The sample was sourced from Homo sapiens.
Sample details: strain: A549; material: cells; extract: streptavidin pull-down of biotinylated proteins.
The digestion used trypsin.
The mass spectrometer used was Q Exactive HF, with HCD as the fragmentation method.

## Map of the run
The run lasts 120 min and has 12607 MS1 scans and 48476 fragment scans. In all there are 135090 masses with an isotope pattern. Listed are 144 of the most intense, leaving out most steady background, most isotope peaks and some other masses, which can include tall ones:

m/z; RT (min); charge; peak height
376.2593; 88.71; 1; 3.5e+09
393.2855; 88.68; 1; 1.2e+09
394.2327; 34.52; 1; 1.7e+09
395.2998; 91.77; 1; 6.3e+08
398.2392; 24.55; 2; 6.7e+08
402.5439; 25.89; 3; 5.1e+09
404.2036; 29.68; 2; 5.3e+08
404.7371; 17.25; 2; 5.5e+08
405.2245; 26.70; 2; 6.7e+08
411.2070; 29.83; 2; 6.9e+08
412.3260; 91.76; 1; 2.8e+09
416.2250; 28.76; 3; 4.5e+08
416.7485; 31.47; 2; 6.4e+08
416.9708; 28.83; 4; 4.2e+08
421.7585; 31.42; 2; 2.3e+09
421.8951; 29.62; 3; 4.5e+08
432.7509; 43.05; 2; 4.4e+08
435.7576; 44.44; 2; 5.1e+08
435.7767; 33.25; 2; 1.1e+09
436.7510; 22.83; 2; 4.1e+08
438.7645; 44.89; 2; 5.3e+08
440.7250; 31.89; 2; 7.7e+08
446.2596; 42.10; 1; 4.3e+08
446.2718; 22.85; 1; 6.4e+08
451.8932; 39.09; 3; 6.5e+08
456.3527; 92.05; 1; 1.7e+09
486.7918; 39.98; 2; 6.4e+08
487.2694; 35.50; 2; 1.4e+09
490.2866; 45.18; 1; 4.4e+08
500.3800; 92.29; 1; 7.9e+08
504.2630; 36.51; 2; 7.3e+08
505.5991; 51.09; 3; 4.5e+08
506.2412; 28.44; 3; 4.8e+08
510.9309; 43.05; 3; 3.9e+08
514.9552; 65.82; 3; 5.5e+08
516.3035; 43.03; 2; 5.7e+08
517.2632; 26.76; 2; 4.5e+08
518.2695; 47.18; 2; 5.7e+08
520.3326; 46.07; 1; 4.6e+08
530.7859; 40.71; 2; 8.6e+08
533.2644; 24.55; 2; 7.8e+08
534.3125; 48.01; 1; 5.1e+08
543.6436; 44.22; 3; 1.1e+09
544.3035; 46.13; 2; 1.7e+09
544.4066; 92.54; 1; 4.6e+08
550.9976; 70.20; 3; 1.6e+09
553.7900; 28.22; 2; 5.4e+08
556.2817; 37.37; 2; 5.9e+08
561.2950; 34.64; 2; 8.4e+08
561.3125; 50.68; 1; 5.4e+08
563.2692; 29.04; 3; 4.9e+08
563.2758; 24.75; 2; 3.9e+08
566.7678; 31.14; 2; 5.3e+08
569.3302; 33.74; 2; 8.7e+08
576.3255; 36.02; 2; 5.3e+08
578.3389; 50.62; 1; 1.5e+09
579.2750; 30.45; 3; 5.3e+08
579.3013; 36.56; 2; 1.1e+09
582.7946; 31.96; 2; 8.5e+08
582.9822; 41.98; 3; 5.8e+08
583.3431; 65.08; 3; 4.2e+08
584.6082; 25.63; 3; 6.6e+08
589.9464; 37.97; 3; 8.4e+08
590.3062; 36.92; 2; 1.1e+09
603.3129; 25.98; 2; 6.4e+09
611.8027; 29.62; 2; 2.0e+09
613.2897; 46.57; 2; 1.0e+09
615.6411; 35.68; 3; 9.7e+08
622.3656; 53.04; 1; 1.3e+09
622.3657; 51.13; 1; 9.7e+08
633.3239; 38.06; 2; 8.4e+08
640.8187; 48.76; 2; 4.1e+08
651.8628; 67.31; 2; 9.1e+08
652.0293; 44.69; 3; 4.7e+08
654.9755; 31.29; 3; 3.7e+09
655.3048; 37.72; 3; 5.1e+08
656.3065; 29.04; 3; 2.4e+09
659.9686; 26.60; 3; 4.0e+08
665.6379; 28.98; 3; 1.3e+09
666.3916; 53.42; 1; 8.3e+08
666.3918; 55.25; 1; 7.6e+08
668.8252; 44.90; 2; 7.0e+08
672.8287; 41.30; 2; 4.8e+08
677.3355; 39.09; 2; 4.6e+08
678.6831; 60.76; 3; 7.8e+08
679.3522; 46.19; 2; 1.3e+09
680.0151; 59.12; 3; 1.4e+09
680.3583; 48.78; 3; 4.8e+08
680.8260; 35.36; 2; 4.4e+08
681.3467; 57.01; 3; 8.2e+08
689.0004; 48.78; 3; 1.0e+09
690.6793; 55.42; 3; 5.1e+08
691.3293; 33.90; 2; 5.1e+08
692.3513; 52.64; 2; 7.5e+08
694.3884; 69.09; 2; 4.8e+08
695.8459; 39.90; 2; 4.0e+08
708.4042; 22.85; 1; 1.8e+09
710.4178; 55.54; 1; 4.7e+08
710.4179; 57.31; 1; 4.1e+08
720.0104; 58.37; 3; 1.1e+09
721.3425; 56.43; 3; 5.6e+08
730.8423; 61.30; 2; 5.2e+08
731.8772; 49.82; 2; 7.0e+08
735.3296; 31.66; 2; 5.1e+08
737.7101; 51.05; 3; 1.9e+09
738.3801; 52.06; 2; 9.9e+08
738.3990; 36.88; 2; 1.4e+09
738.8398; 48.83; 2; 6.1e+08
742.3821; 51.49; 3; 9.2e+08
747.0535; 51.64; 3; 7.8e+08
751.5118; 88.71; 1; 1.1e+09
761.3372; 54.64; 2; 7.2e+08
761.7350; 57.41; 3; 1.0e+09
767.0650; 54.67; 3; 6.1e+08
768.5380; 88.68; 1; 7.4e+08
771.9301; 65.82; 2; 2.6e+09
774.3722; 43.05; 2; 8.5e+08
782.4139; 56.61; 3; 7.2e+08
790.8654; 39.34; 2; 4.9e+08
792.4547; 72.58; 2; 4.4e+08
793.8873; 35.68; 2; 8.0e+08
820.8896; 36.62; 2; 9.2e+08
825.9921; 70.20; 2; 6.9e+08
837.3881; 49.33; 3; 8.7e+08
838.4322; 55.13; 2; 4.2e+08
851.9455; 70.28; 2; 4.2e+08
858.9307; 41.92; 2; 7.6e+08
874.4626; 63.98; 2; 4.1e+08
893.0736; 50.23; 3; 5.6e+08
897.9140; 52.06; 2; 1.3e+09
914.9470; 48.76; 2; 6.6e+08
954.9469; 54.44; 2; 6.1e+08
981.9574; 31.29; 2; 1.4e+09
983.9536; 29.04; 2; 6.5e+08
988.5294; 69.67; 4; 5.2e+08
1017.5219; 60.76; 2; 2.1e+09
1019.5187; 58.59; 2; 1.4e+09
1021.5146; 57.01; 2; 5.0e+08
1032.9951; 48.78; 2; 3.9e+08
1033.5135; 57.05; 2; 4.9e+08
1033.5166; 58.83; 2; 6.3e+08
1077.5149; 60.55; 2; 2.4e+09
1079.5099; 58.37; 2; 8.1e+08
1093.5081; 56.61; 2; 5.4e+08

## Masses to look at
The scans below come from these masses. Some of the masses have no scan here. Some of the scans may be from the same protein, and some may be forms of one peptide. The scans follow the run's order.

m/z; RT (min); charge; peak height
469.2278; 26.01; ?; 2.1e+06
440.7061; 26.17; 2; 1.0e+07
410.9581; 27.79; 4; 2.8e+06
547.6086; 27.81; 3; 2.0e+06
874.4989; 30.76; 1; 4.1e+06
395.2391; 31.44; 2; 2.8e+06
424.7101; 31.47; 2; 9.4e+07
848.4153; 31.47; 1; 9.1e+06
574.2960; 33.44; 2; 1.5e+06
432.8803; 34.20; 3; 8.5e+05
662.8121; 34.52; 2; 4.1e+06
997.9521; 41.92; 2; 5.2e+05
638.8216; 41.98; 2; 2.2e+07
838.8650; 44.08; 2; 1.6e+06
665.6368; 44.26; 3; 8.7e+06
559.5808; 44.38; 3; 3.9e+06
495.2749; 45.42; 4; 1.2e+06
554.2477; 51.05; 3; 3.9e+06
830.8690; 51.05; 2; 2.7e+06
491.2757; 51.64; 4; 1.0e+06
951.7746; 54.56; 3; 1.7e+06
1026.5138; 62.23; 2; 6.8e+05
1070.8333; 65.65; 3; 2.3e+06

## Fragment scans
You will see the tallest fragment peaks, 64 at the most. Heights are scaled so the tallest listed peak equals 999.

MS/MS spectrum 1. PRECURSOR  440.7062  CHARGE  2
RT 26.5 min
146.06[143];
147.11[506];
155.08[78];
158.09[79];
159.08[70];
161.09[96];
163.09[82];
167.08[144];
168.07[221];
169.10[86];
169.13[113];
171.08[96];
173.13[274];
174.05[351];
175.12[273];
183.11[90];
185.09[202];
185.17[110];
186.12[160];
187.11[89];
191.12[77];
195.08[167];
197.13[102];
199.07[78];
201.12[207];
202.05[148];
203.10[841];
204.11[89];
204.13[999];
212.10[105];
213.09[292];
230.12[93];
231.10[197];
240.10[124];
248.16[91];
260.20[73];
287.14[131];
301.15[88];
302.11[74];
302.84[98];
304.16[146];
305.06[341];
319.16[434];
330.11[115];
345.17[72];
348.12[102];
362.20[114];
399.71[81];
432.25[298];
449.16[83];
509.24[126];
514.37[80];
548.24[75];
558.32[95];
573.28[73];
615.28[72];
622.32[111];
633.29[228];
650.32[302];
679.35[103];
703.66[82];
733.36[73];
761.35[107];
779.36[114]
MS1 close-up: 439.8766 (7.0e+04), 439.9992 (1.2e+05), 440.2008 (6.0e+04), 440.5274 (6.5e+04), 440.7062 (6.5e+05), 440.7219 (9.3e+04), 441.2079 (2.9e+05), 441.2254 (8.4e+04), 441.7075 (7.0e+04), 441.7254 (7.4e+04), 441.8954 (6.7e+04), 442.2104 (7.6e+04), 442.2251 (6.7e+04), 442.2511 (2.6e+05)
Peak labels: y1+ (147.11), y2-H2O+ (186.12), y2-NH3+ (187.11), a2+ (203.10), y2+ (204.13), b2-H2O+ (213.09), b2+ (231.10), y3-H2O+ (301.15), y3+ (319.16), internal-EW(+31.99)-H2O (330.11), internal-EW(+31.99) (348.12), y4+ (432.25), b3+ (449.16), y5-NH3+ (633.29), y5+ (650.32), y6-H2O+ (761.35), y6+ (779.36)
Interpretation: TEW(+31.99)LDGK - 90%
Source protein: Peptidyl-prolyl cis-trans isomerase A (PPIA, P62937) (or a close relative)

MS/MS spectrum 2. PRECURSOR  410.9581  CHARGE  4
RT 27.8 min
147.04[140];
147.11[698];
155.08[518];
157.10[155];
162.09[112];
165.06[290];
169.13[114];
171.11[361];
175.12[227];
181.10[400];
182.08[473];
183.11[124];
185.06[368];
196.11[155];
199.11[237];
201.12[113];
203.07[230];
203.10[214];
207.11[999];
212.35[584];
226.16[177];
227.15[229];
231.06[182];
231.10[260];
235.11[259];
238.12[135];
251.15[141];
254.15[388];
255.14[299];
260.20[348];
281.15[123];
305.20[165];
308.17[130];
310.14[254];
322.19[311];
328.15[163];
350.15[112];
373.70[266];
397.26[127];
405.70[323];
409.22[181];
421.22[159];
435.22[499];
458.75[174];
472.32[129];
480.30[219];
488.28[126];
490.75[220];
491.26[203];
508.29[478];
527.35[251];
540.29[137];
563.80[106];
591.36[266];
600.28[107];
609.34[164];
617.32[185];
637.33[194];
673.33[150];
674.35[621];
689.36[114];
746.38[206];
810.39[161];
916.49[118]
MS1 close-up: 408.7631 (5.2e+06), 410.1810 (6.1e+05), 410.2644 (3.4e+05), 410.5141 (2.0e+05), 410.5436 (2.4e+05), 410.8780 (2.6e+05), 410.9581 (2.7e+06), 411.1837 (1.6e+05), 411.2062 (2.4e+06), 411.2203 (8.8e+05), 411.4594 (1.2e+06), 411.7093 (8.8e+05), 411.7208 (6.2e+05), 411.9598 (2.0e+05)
Peak labels: y1+ (147.11), a2+ (207.11), b2+ (235.11), y2+ (260.20), internal-GLH (308.17), internal-PTE-H2O (310.14), internal-PTE (328.15), y6-CH4SO++ (373.70), y3+ (397.26), y6++ (405.70), y8-CH4SO++ (458.75), y4-CH4SO+ (480.30), y8++ (490.75), y9-CH4SO++ (508.29), y9++ (540.29), y5+ (673.33), y6+ (810.39)
Interpretation: YAPTEVGLHEM(+15.99)HIK - 99%
Source protein: Filamin-B (FLNB, O75369)

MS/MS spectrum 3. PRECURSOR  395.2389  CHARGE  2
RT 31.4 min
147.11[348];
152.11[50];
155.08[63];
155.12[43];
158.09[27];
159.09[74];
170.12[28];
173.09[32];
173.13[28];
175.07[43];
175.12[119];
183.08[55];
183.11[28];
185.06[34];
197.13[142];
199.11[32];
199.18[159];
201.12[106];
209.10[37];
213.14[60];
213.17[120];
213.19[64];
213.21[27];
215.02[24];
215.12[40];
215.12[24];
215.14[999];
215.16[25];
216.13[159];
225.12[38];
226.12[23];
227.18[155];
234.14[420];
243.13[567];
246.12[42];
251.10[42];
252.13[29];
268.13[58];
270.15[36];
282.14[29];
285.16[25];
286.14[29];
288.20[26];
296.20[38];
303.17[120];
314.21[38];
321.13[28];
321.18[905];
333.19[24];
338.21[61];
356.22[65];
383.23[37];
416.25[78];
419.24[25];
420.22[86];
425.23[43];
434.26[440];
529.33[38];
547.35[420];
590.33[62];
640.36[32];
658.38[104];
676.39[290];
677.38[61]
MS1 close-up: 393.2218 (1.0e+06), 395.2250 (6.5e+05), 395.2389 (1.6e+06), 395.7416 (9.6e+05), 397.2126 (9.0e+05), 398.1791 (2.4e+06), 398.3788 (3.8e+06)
Peak labels: y1+ (147.11), internal-LS-CO (173.13), internal-SS (175.07), internal-LS-H2O (183.11), internal-IL-CO (199.18), internal-LS (201.12), a2+ (215.14), y2-H2O+ (216.13), b2-H2O+ (225.12), internal-IL (227.18), y2+ (234.14), b2+ (243.13), internal-ILS-H2O (296.20), y3-H2O+ (303.17), internal-ILS (314.21), y3+ (321.18), b3-H2O+ (338.21), b3+ (356.22), y4-H2O+ (416.25), y4+ (434.26), y5-H2O+ (529.33), y5+ (547.35), y6-H2O+ (658.38), y6+ (676.39)
Interpretation: LEILSSK - 99%
Source protein: Golgi SNAP receptor complex member 2 (GOSR2, O14653)

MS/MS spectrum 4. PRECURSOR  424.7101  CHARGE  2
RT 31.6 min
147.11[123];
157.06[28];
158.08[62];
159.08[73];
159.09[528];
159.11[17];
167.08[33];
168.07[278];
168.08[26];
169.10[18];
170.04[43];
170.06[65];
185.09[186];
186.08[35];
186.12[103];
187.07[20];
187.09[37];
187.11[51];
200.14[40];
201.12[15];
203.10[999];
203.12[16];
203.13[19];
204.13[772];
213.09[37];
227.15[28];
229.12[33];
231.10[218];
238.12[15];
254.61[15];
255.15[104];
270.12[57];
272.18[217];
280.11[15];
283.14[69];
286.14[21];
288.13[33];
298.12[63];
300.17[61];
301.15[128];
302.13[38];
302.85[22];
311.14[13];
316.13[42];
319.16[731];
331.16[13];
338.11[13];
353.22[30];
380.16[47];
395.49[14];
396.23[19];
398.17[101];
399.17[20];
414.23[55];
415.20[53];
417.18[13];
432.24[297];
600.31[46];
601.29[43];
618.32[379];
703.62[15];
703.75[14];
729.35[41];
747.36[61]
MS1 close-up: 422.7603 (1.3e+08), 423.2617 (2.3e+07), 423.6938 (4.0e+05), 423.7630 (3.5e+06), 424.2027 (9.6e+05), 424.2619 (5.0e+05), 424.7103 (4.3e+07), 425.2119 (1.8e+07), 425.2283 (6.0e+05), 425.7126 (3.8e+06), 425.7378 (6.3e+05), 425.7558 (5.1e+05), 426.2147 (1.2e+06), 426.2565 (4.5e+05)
Compared with scan 1, this peptide measures about 31.99 Da lighter. Shared peaks include that scan's b2+, y1+, y2+, y3+ and y4+. Moved by the same mass: scan 1's b3+ to 417.18, y5+ to 618.32, y6+ to 747.36.
Peak labels: y1+ (147.11), immonium W (159.09), y2-H2O+ (186.12), y2-NH3+ (187.11), internal-LD-CO (201.12), a2+ (203.10), y2+ (204.13), b2-H2O+ (213.09), internal-LD (229.12), b2+ (231.10), internal-WL-CO (272.18), internal-LDG (286.14), internal-EW-CO (288.13), internal-EW-H2O (298.12), internal-WL (300.17), y3-H2O+ (301.15), y3-NH3+ (302.13), internal-EW (316.13), y3+ (319.16), b3-H2O+ (399.17), y4-H2O+ (414.23), internal-WLD (415.20), b3+ (417.18), y4+ (432.24), y5-H2O+ (600.31), y5-NH3+ (601.29), y5+ (618.32), y6-H2O+ (729.35), y6+ (747.36)
Interpretation: TEWLDGK - 99%
Source protein: Peptidyl-prolyl cis-trans isomerase A (PPIA, P62937) (or a close relative)

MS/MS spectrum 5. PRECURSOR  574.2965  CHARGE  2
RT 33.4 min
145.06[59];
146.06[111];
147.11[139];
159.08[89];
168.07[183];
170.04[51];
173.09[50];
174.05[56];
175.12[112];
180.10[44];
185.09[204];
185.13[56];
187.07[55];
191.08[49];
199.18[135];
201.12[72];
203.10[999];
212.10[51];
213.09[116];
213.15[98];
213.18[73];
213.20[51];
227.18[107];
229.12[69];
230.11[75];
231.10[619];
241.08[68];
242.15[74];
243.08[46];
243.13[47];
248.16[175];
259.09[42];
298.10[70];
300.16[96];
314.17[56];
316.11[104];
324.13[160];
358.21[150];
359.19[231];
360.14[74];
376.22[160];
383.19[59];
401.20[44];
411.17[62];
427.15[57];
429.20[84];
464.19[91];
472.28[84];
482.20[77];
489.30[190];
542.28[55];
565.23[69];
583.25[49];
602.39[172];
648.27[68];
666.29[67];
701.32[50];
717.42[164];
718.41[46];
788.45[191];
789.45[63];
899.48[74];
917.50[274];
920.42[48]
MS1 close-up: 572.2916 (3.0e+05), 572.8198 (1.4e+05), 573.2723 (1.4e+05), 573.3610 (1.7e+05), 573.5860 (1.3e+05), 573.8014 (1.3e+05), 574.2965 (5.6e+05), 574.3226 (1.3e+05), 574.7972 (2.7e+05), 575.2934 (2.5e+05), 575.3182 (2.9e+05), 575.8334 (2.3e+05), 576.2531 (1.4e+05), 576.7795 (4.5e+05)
Peak labels: y1+ (147.11), internal-AD-CO (159.08), internal-AD (187.07), internal-LL-CO (199.18), internal-DL-CO (201.12), a2+ (203.10), internal-QT-H2O (212.10), b2-H2O+ (213.09), internal-LL (227.18), internal-DL (229.12), internal-QT (230.11), b2+ (231.10), internal-EE-H2O (241.08), internal-LQ (242.15), y2+ (248.16), internal-EE (259.09), internal-EAD-H2O (298.10), internal-ADL (300.16), internal-EAD (316.11), y3-H2O+ (358.21), y3-NH3+ (359.19), b3+ (360.14), y3+ (376.22), internal-EADL (429.20), y4+ (489.30), y5+ (602.39), y6+ (717.42), y7+ (788.45), y8-H2O+ (899.48), y8+ (917.50)
Interpretation: TEEADLLQTK - 99%
Source protein: Structural maintenance of chromosomes protein 2 (SMC2, O95347)

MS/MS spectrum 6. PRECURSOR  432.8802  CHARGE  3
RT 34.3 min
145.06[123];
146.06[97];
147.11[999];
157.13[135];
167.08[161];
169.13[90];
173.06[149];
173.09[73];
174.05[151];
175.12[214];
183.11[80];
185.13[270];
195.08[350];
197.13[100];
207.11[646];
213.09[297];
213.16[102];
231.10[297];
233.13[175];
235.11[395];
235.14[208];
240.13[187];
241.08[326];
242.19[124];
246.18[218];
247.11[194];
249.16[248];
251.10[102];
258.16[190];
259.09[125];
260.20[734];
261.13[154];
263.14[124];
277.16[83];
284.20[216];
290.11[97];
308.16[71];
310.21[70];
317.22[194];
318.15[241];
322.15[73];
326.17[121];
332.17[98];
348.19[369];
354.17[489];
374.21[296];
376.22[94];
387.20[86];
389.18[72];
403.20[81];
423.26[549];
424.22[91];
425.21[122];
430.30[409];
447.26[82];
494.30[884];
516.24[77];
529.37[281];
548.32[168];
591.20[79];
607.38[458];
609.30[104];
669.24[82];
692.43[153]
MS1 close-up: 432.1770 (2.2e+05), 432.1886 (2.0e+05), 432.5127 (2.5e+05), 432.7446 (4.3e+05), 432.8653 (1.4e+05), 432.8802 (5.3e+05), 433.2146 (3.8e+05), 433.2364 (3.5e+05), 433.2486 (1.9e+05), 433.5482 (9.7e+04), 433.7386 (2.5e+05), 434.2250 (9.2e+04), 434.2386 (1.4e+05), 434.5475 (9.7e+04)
Peak labels: none
Interpretation: no peptide assigned

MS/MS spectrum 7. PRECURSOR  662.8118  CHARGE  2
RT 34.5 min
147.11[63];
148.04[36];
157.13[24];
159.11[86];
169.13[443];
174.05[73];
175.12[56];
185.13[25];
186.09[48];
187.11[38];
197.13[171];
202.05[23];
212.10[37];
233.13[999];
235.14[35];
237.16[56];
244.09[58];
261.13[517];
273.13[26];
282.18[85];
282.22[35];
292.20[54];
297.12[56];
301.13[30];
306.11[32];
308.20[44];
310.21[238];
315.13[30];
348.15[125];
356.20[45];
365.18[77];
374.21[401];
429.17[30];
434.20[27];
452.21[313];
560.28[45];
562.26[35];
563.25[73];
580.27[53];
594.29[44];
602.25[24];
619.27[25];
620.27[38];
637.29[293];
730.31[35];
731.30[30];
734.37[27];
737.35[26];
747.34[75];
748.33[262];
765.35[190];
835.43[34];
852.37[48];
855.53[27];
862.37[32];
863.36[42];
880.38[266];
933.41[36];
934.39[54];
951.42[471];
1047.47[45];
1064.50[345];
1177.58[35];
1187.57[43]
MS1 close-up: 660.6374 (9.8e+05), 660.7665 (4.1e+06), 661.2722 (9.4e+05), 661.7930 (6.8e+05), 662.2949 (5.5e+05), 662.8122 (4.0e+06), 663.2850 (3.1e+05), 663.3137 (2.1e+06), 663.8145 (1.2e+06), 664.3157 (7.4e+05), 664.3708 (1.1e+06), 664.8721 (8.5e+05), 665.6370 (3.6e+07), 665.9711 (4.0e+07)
Peak labels: y1+ (147.11), internal-LA-CO (157.13), internal-LA (185.13), internal-QG (186.09), b2-CH4SO+ (197.13), a2+ (233.13), internal-DQ (244.09), b2+ (261.13), internal-SW(+31.99) (306.11), b3-CH4SO+ (310.21), internal-ADQ (315.13), y2-NH3+ (348.15), b3-H2O+ (356.20), y2+ (365.18), b3+ (374.21), internal-DQGQ (429.17), y3-H2O+ (434.20), y3+ (452.21), b5+ (560.28), y4-H2O+ (562.26), y4-NH3+ (563.25), y4+ (580.27), y5-NH3+ (620.27), y5+ (637.29), y6-H2O+ (747.34), y6-NH3+ (748.33), y6+ (765.35), y7-H2O+ (862.37), y7-NH3+ (863.36), y7+ (880.38), y8-H2O+ (933.41), y8-NH3+ (934.39), y8+ (951.42), y9-NH3+ (1047.47), y9+ (1064.50), y10+ (1177.58)
Interpretation: M(+15.99)LLADQGQSW(+31.99)K - 90%
Source protein: Glutathione S-transferase P (GSTP1, P09211)

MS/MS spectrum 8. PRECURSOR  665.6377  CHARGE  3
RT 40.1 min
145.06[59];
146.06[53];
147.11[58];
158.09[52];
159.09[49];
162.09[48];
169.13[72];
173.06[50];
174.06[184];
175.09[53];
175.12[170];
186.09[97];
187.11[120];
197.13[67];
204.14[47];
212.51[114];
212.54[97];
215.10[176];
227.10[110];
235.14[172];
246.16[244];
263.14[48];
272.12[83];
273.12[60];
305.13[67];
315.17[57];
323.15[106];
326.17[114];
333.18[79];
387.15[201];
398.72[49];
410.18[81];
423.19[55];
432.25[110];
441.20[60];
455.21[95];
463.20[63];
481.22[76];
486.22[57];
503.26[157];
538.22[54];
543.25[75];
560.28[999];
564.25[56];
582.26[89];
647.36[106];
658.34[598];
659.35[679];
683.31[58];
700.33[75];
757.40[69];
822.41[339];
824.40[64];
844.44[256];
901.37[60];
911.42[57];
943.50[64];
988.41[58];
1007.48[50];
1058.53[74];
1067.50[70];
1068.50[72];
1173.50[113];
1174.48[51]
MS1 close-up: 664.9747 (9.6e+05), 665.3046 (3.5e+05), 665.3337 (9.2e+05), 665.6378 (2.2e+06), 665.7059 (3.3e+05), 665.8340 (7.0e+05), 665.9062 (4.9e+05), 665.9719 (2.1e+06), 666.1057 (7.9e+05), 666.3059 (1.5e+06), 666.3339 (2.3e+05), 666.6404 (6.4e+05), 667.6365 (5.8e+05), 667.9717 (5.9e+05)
Peak labels: internal-SG (145.06), a2+ (158.09), immonium W (159.09), y1+ (175.12), b2+ (186.09), internal-YV-CO (235.14), y2+ (246.16), internal-YV (263.14), y6-NH3++ (272.12), b3-H2O+ (305.13), b3+ (323.15), b4+ (410.18), b5-H2O+ (463.20), b5+ (481.22), y5+ (503.26), y6-NH3+ (543.25), y6+ (560.28), b6-H2O+ (564.25), b6+ (582.26), y7+ (659.35), b7+ (683.31), y8+ (822.41), b8+ (901.37), b9+ (988.41), y10+ (1007.48), b11+ (1173.50)
Interpretation: NAHSATTW(+31.99)SGQYVGGAEAR - 90%
Source protein: Streptavidin (P22629, Streptomyces avidinii), a common contaminant

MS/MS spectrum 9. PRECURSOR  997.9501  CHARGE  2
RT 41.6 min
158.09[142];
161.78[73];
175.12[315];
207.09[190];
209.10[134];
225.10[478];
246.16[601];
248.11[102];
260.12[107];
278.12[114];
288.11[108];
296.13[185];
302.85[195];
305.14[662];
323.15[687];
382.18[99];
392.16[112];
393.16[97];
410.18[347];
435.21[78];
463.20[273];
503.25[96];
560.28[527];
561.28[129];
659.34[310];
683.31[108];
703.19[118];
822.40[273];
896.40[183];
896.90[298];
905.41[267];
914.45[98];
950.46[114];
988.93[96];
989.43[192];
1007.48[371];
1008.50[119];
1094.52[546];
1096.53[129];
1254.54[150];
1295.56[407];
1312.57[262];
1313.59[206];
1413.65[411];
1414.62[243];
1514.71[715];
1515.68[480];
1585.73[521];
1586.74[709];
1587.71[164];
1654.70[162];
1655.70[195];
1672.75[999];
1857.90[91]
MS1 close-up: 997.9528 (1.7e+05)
The same neutral mass as scan 8, in a different charge state, but 2 min later. Recurring here: that scan's b7+, y1+, y2+, y5+, y6+, y7+, y8+ and y10+.
Peak labels: a2+ (158.09), y1+ (175.12), internal-HS-H2O (207.09), internal-AH (209.10), internal-HS (225.10), y2+ (246.16), internal-AHS-H2O (278.12), internal-AHS (296.13), b3-H2O+ (305.14), b3+ (323.15), a4+ (382.18), b4-H2O+ (392.16), b4-NH3+ (393.16), b4+ (410.18), b5-H2O+ (463.20), y5+ (503.25), y6+ (560.28), y7+ (659.34), b7+ (683.31), y8+ (822.40), y17-H2O++ (896.40), y17-NH3++ (896.90), y17++ (905.41), y9+ (950.46), prec-H2O++ (988.93), prec-NH3++ (989.43), y10+ (1007.48), y11+ (1094.52), y12-NH3+ (1295.56), y12+ (1312.57), y13+ (1413.65), y14+ (1514.71), y15+ (1585.73), y15+ isotope (1586.74), y16-NH3+ (1655.70), y16+ (1672.75)
Interpretation: NAHSATTW(+31.99)SGQYVGGAEAR - 90%
Source protein: Streptavidin (P22629, Streptomyces avidinii), a common contaminant

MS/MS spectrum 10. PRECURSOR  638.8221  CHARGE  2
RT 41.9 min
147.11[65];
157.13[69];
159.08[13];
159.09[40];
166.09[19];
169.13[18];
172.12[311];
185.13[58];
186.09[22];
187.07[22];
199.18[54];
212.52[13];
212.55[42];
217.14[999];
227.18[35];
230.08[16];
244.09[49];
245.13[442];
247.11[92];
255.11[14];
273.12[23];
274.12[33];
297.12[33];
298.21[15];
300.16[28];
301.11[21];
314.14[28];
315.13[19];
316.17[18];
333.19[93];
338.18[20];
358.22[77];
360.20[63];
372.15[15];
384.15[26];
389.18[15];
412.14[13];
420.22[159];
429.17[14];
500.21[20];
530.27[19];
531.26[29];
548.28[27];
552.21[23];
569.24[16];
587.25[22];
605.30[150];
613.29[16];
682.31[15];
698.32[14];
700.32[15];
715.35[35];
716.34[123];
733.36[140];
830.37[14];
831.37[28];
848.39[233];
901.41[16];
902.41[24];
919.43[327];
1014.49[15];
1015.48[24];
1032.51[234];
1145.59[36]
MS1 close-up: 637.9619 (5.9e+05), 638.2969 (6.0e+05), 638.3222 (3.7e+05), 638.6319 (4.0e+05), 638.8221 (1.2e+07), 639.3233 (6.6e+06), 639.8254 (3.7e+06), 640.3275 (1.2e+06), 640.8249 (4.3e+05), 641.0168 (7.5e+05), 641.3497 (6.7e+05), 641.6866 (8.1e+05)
Peak labels: y1+ (147.11), internal-LA-CO (157.13), internal-AD-CO (159.08), immonium W (159.09), internal-LA (185.13), internal-QG (186.09), internal-AD (187.07), internal-LL-CO (199.18), a2+ (217.14), internal-LL (227.18), internal-DQ (244.09), b2+ (245.13), internal-GQS-H2O (255.11), internal-GQS (273.12), internal-SW (274.12), internal-LLA (298.21), internal-LAD (300.16), internal-DQG (301.11), internal-QGQ (314.14), internal-ADQ (315.13), y2-NH3+ (316.17), y2+ (333.19), b3+ (358.22), internal-ADQG (372.15), y3+ (420.22), internal-DQGQ (429.17), y4-H2O+ (530.27), y4-NH3+ (531.26), y4+ (548.28), y5+ (605.30), y6-H2O+ (715.35), y6-NH3+ (716.34), y6+ (733.36), y7-NH3+ (831.37), y7+ (848.39), y8-H2O+ (901.41), y8-NH3+ (902.41), y8+ (919.43), y9-H2O+ (1014.49), y9-NH3+ (1015.48), y9+ (1032.51), y10+ (1145.59)
Interpretation: MLLADQGQSWK - 99%
Source protein: Glutathione S-transferase P (GSTP1, P09211)

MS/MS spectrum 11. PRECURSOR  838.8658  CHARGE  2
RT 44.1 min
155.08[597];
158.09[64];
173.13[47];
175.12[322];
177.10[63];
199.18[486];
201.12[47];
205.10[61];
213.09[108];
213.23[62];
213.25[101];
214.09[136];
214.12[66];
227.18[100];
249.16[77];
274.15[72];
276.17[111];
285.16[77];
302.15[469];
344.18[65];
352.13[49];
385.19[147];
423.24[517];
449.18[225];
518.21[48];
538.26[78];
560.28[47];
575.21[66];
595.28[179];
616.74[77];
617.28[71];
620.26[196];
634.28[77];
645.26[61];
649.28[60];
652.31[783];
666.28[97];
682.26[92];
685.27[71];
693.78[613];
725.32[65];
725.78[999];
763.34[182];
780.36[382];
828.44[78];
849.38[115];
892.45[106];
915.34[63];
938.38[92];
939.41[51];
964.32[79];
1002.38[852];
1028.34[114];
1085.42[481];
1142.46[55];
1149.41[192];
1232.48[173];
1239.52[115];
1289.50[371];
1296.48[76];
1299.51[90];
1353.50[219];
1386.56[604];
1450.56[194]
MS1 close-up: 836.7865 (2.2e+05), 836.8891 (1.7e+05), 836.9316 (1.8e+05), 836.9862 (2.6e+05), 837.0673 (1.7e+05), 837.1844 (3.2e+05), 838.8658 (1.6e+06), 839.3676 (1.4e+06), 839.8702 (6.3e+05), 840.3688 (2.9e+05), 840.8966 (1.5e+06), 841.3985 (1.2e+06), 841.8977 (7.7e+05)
Peak labels: internal-PG (155.08), y1-NH3+ (158.09), y1+ (175.12), internal-GF-CO (177.10), a2+ (199.18), internal-GF (205.10), b2+ (227.18), y2+ (276.17), internal-PGF (302.15), internal-GFM(+15.99) (352.13), y3+ (423.24), internal-PGFM(+15.99) (449.18), y4+ (538.26), y9++ (575.21), y5+ (595.28), y6+ (652.31), y12-CH4SO++ (693.78), y12++ (725.78), y7-NH3+ (763.34), y7+ (780.36), y8+ (1002.38), y9-CH4SO+ (1085.42), y9+ (1149.41), y10-CH4SO+ (1232.48), y11-CH4SO+ (1289.50), y10+ (1296.48), y11+ (1353.50), y12-CH4SO+ (1386.56), y12+ (1450.56)
Interpretation: IIPGFM(+15.99)C(+119.00)QGGDFTR - 90%
Source protein: Peptidyl-prolyl cis-trans isomerase A (PPIA, P62937) (or a close relative)

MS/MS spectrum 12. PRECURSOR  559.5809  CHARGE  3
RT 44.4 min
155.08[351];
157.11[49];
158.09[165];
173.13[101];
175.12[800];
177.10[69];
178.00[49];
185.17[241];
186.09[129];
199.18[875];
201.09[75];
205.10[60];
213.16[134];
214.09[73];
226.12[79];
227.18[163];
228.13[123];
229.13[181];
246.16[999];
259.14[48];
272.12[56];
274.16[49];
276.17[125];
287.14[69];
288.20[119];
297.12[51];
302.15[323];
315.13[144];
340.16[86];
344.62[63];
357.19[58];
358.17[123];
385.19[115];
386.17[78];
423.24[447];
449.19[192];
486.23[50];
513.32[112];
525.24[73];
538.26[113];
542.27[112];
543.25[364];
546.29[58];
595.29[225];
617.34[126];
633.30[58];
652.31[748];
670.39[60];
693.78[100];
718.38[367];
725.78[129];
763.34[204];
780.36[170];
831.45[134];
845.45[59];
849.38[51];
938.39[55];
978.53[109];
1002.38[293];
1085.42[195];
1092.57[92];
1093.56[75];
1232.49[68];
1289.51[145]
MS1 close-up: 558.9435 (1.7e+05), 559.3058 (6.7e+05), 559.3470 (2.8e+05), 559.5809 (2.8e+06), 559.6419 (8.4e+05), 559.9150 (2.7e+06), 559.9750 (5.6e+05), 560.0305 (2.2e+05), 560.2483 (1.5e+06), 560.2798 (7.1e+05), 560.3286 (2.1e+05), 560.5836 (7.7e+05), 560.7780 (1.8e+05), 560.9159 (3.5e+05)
Same neutral mass as scan 11, in a different charge state and at about the same time. Recurring here: that scan's y2+, y3+, y4+, y5+, y6+, y7+, y8+ and y12++.
Peak labels: internal-PG (155.08), y1-H2O+ (157.11), y1-NH3+ (158.09), y1+ (175.12), internal-GF-CO (177.10), internal-QG (186.09), a2+ (199.18), internal-GF (205.10), b2+ (227.18), y2-NH3+ (259.14), y2+ (276.17), internal-PGF (302.15), y3+ (423.24), internal-PGFM(+15.99) (449.19), y4+ (538.26), y5+ (595.29), y6+ (652.31), y12-CH4SO++ (693.78), y12++ (725.78), y7-NH3+ (763.34), y7+ (780.36), y8+ (1002.38), y9-CH4SO+ (1085.42), y10-CH4SO+ (1232.49), y11-CH4SO+ (1289.51)
Interpretation: IIPGFM(+15.99)C(+119.00)QGGDFTR - 85%; else IIP(+15.99)GFMC(+119.00)QGGDFTR - 5%
Source protein: Peptidyl-prolyl cis-trans isomerase A (PPIA, P62937) (or a close relative)

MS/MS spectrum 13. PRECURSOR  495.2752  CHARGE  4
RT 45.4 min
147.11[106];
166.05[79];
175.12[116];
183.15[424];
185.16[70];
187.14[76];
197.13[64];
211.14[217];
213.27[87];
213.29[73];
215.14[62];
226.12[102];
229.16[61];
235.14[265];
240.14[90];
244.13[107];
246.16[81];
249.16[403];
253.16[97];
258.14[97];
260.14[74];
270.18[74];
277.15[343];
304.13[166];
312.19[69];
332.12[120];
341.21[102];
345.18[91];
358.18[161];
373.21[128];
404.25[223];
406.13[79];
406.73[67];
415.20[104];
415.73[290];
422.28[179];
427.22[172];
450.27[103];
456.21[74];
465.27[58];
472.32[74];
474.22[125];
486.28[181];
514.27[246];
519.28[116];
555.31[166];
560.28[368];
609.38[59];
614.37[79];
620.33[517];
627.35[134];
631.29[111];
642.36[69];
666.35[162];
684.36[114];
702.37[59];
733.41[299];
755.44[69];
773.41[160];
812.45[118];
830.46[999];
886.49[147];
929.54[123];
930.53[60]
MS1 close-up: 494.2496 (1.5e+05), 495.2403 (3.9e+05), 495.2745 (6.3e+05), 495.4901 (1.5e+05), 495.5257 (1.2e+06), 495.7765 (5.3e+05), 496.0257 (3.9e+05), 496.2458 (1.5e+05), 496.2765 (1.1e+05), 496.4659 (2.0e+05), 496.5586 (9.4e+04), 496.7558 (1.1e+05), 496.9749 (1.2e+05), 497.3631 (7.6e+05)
Peak labels: y1+ (147.11), y2-H2O+ (258.14), y4++ (260.14), internal-GVI (270.18), internal-PLT (312.19), internal-TDK (345.18), y3+ (404.25), y7-H2O++ (406.73), y7++ (415.73), b4-CH4SO+ (422.28), internal-PLTD (427.22), y8++ (465.27), internal-TDKE (474.22), b4+ (486.28), y4+ (519.28), internal-PLTDK (555.31), y5+ (620.33), internal-PLTDKE (684.36), y6+ (733.41), b7+ (773.41), y7-H2O+ (812.45), y7+ (830.46), b8+ (886.49), y8+ (929.54)
Interpretation: M(+15.99)KPLMGVIYVPLTDKEK - 80%; else MKPLM(+15.99)GVIYVPLTDKEK - 20%
Source protein: Protein-L-isoaspartate(D-aspartate) O-methyltransferase (PCMT1, P22061)

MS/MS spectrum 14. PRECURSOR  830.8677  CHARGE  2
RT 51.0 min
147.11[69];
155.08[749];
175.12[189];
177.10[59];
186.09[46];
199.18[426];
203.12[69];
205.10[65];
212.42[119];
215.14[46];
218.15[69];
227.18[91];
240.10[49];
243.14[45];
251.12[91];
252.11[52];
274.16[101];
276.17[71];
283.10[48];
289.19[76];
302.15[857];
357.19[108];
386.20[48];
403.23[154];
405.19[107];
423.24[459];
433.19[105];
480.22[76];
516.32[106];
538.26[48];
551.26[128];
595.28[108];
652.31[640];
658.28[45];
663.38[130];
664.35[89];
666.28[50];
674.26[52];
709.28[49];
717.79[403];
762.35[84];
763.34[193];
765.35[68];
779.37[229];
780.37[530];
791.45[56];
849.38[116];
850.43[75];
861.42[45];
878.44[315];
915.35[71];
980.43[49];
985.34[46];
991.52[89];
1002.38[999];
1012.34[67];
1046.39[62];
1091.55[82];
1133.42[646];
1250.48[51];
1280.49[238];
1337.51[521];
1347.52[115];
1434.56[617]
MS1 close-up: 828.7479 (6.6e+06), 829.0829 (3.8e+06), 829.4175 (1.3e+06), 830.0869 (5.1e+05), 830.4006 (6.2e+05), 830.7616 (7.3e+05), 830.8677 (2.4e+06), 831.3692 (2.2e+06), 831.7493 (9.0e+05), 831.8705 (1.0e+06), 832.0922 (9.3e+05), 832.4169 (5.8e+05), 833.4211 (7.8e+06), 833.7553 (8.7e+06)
Compared with scan 11, this peptide measures about 16.00 Da lighter. The peaks in common include that scan's y1+, y2+, y3+, y4+, y5+, y6+, y7+ and y8+. Shifted by that mass, divided by the ion's charge: scan 11's y9+ to 1133.42, y10+ to 1280.49, y11+ to 1337.51, y12+ to 1434.56, y12++ to 717.79.
Peak labels: internal-PG (155.08), y1+ (175.12), internal-GF-CO (177.10), internal-QG (186.09), a2+ (199.18), internal-GF (205.10), b2+ (227.18), y2+ (276.17), internal-PGF (302.15), y3+ (423.24), internal-PGFM (433.19), y4+ (538.26), y5+ (595.28), y6+ (652.31), y12-NH3++ (709.28), y12++ (717.79), y7-H2O+ (762.35), y7-NH3+ (763.34), y7+ (780.37), y8-NH3+ (985.34), y8+ (1002.38), y9+ (1133.42), y10+ (1280.49), y11+ (1337.51), y12+ (1434.56)
Interpretation: IIPGFMC(+119.00)QGGDFTR - 90%
Source protein: Peptidyl-prolyl cis-trans isomerase A (PPIA, P62937) (or a close relative)

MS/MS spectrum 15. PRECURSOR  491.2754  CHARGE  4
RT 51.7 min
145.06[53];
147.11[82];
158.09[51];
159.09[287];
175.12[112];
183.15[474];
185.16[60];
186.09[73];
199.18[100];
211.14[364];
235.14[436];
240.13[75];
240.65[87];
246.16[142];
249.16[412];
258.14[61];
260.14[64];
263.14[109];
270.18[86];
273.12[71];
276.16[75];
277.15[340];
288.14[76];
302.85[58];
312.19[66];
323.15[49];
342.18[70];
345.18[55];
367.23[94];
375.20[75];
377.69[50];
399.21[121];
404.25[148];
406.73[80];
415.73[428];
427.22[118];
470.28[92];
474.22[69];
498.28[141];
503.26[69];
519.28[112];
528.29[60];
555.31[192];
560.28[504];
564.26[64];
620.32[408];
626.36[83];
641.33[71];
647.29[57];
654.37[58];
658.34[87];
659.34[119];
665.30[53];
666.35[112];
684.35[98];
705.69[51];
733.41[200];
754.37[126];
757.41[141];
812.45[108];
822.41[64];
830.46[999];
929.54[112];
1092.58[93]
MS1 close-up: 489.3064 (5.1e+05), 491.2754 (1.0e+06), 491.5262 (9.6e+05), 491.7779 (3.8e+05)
Peak labels: y1+ (147.11), y2-H2O+ (258.14), b2+ (260.14), internal-GVI (270.18), y2+ (276.16), internal-MGV (288.14), internal-PLT (312.19), internal-PLM (342.18), internal-TDK (345.18), internal-PLMG (399.21), y3+ (404.25), y7-H2O++ (406.73), y7++ (415.73), internal-PLTD (427.22), b4+ (470.28), internal-TDKE (474.22), y13+++ (498.28), y4+ (519.28), internal-PLTDK (555.31), y5+ (620.32), b6+ (658.34), y6+ (733.41), b7+ (757.41), y7-H2O+ (812.45), y7+ (830.46), y8+ (929.54), y9+ (1092.58)
Interpretation: MKPLMGVIYVPLTDKEK - 99%
Source protein: Protein-L-isoaspartate(D-aspartate) O-methyltransferase (PCMT1, P22061)

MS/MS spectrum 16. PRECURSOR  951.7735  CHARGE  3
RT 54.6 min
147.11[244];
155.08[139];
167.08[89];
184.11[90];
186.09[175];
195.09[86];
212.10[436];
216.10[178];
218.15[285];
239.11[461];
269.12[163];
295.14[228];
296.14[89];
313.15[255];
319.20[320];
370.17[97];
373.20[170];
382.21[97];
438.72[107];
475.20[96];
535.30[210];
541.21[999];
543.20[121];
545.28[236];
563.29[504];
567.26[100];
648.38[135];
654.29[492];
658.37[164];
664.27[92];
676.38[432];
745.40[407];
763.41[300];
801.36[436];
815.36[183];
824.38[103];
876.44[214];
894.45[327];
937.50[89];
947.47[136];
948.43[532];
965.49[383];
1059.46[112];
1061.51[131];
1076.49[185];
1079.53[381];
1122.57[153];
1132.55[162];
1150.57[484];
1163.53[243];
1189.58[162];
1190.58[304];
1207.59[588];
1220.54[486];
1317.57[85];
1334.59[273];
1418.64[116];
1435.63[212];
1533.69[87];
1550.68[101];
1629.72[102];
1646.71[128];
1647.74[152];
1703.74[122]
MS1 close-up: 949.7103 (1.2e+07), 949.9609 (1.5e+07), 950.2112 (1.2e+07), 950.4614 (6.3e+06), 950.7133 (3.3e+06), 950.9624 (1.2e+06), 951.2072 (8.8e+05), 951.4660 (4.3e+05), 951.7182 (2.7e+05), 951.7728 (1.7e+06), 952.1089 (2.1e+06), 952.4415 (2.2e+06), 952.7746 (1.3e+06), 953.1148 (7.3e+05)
Peak labels: y1+ (147.11), internal-GP (155.08), internal-PN-CO (184.11), internal-AN (186.09), internal-PN (212.10), internal-NT (216.10), y2+ (218.15), b2+ (239.11), internal-GPN (269.12), internal-FF (295.14), b3+ (296.14), internal-PNT (313.15), y3+ (319.20), internal-GPNT (370.17), b8-H2O++ (373.20), b8++ (382.21), b9-H2O++ (438.72), a6+ (535.30), y4+ (541.21), b6-H2O+ (545.28), b6+ (563.29), a7+ (648.38), y5+ (654.29), b7-H2O+ (658.37), b7+ (676.38), b8-H2O+ (745.40), b8+ (763.41), y6+ (801.36), y14-NH3++ (815.36), b9-H2O+ (876.44), b9+ (894.45), a10+ (937.50), b10-H2O+ (947.47), y7+ (948.43), b10+ (965.49), y8-NH3+ (1059.46), b11-H2O+ (1061.51), y8+ (1076.49), b11+ (1079.53), a12+ (1122.57), b12-H2O+ (1132.55), b12+ (1150.57), b13-H2O+ (1189.58), b13+ (1207.59), y10+ (1220.54), y11+ (1334.59), y12+ (1435.63), y14-NH3+ (1629.72), y15+ (1703.74)
Interpretation: HTGPGILSMANAGPNTNGSQFFIC(+119.00)TAK - 90%
Source protein: Peptidyl-prolyl cis-trans isomerase A (PPIA, P62937)

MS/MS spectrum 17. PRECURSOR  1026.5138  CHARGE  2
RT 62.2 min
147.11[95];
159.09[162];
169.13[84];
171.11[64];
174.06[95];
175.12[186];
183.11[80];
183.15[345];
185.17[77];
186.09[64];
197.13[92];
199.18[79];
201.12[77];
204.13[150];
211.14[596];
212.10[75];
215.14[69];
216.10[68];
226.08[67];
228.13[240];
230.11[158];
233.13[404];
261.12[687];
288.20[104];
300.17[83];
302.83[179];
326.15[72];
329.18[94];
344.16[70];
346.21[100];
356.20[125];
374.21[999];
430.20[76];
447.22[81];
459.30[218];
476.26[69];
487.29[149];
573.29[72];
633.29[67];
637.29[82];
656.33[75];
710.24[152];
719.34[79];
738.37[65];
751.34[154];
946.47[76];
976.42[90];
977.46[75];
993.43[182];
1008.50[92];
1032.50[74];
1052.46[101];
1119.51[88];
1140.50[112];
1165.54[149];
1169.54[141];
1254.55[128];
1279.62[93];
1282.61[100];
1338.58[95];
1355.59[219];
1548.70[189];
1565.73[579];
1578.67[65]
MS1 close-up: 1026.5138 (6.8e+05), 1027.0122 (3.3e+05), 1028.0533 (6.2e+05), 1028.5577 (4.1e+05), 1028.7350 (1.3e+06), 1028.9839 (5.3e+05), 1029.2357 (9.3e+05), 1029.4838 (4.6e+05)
Peak labels: y1+ (147.11), immonium W (159.09), a2+ (183.15), internal-IT-H2O (197.13), y2+ (204.13), b2+ (211.14), internal-IT (215.14), internal-TN (216.10), internal-PY-CO (233.13), internal-PY (261.12), internal-ITN (329.18), a3+ (346.21), b3-H2O+ (356.20), b3+ (374.21), y4-NH3+ (430.20), y4+ (447.22), a4+ (459.30), b4+ (487.29), y5+ (637.29), y6+ (751.34), y8-NH3+ (976.42), y8+ (993.43), y9+ (1140.50), y10+ (1254.55), y11-NH3+ (1338.58), y11+ (1355.59), y13-NH3+ (1548.70), y13+ (1565.73)
Interpretation: IPYLPITNFNQNW(+3.99)QDGK - 90%
Source protein: Filamin-B (FLNB, O75369)

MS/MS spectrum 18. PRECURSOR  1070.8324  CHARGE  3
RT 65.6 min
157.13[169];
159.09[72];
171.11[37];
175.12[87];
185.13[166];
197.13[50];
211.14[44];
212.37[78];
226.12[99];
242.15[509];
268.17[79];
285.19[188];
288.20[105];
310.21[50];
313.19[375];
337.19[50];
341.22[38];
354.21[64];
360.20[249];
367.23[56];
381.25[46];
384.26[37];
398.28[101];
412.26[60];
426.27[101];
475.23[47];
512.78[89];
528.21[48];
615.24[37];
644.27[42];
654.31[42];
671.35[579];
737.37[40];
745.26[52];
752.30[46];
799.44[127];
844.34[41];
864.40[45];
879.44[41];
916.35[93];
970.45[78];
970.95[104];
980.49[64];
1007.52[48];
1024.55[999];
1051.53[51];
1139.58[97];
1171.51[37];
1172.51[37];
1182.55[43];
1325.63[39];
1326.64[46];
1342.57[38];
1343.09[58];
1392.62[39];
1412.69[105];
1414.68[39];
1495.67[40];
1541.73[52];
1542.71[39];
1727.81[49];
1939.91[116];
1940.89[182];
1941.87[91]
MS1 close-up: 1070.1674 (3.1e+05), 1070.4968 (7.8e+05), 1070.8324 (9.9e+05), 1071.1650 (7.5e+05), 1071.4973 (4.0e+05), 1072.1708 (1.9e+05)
Peak labels: a2+ (157.13), immonium W (159.09), internal-LG (171.11), y1+ (175.12), b2+ (185.13), internal-PV (197.13), internal-PQ (226.12), b3+ (242.15), internal-PGL (268.17), a4+ (285.19), b4+ (313.19), internal-GALV (341.22), internal-PQK (354.21), y3+ (360.20), a5+ (398.28), b5+ (426.27), y4+ (475.23), y9++ (512.78), internal-PDWE (528.21), internal-PDWES (615.24), y6+ (671.35), y7+ (799.44), y14++ (864.40), y16++ (970.45), y16++ isotope (970.95), b11-H2O+ (980.49), y9-NH3+ (1007.52), y9+ (1024.55), y10+ (1139.58), y12+ (1412.69), y13+ (1541.73), y14+ (1727.81)
Interpretation: ALGALVDSCAPGLCPDWESWDPQKPVDNAR - 90%
Source protein: Filamin-B (FLNB, O75369)

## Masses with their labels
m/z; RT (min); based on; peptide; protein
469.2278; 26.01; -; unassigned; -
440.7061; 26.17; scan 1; TEW(+31.99)LDGK; PPIA (or a close relative)
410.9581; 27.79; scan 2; YAPTEVGLHEM(+15.99)HIK; FLNB
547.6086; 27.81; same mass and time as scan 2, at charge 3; YAPTEVGLHEM(+15.99)HIK; FLNB
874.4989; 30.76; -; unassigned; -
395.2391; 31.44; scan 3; LEILSSK; GOSR2
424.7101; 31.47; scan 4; TEWLDGK; PPIA (or a close relative)
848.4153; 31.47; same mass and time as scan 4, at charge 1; TEWLDGK; PPIA (or a close relative)
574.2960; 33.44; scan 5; TEEADLLQTK; SMC2
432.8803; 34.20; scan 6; unassigned; -
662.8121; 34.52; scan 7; M(+15.99)LLADQGQSW(+31.99)K; GSTP1
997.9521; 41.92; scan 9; NAHSATTW(+31.99)SGQYVGGAEAR; Streptavidin (P22629) of Streptomyces avidinii, a contaminant
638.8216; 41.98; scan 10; MLLADQGQSWK; GSTP1
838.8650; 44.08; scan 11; IIPGFM(+15.99)C(+119.00)QGGDFTR; PPIA (or a close relative)
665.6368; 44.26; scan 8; NAHSATTW(+31.99)SGQYVGGAEAR; Streptavidin (P22629) of Streptomyces avidinii, a contaminant
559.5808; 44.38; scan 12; IIPGFM(+15.99)C(+119.00)QGGDFTR (site uncertain); PPIA (or a close relative)
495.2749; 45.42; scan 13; M(+15.99)KPLMGVIYVPLTDKEK (site uncertain); PCMT1
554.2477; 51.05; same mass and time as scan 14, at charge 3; IIPGFMC(+119.00)QGGDFTR; PPIA (or a close relative)
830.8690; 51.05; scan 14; IIPGFMC(+119.00)QGGDFTR; PPIA (or a close relative)
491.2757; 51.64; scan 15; MKPLMGVIYVPLTDKEK; PCMT1
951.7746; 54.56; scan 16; HTGPGILSMANAGPNTNGSQFFIC(+119.00)TAK; PPIA
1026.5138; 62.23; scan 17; IPYLPITNFNQNW(+3.99)QDGK; FLNB
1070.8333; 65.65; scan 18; ALGALVDSCAPGLCPDWESWDPQKPVDNAR; FLNB

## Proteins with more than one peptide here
- Scans 1, 4, 11, 12, 14 and 16: 3 peptides of Peptidyl-prolyl cis-trans isomerase A (PPIA, P62937). These scans cover residues 56-69 and 92-125 of its 165 residues. 2 of the peptides could also come from a close relative.
- Scans 2, 17 and 18: 3 peptides of Filamin-B (FLNB, O75369). These scans cover residues 153-199 and 1788-1801 of its 2602 residues.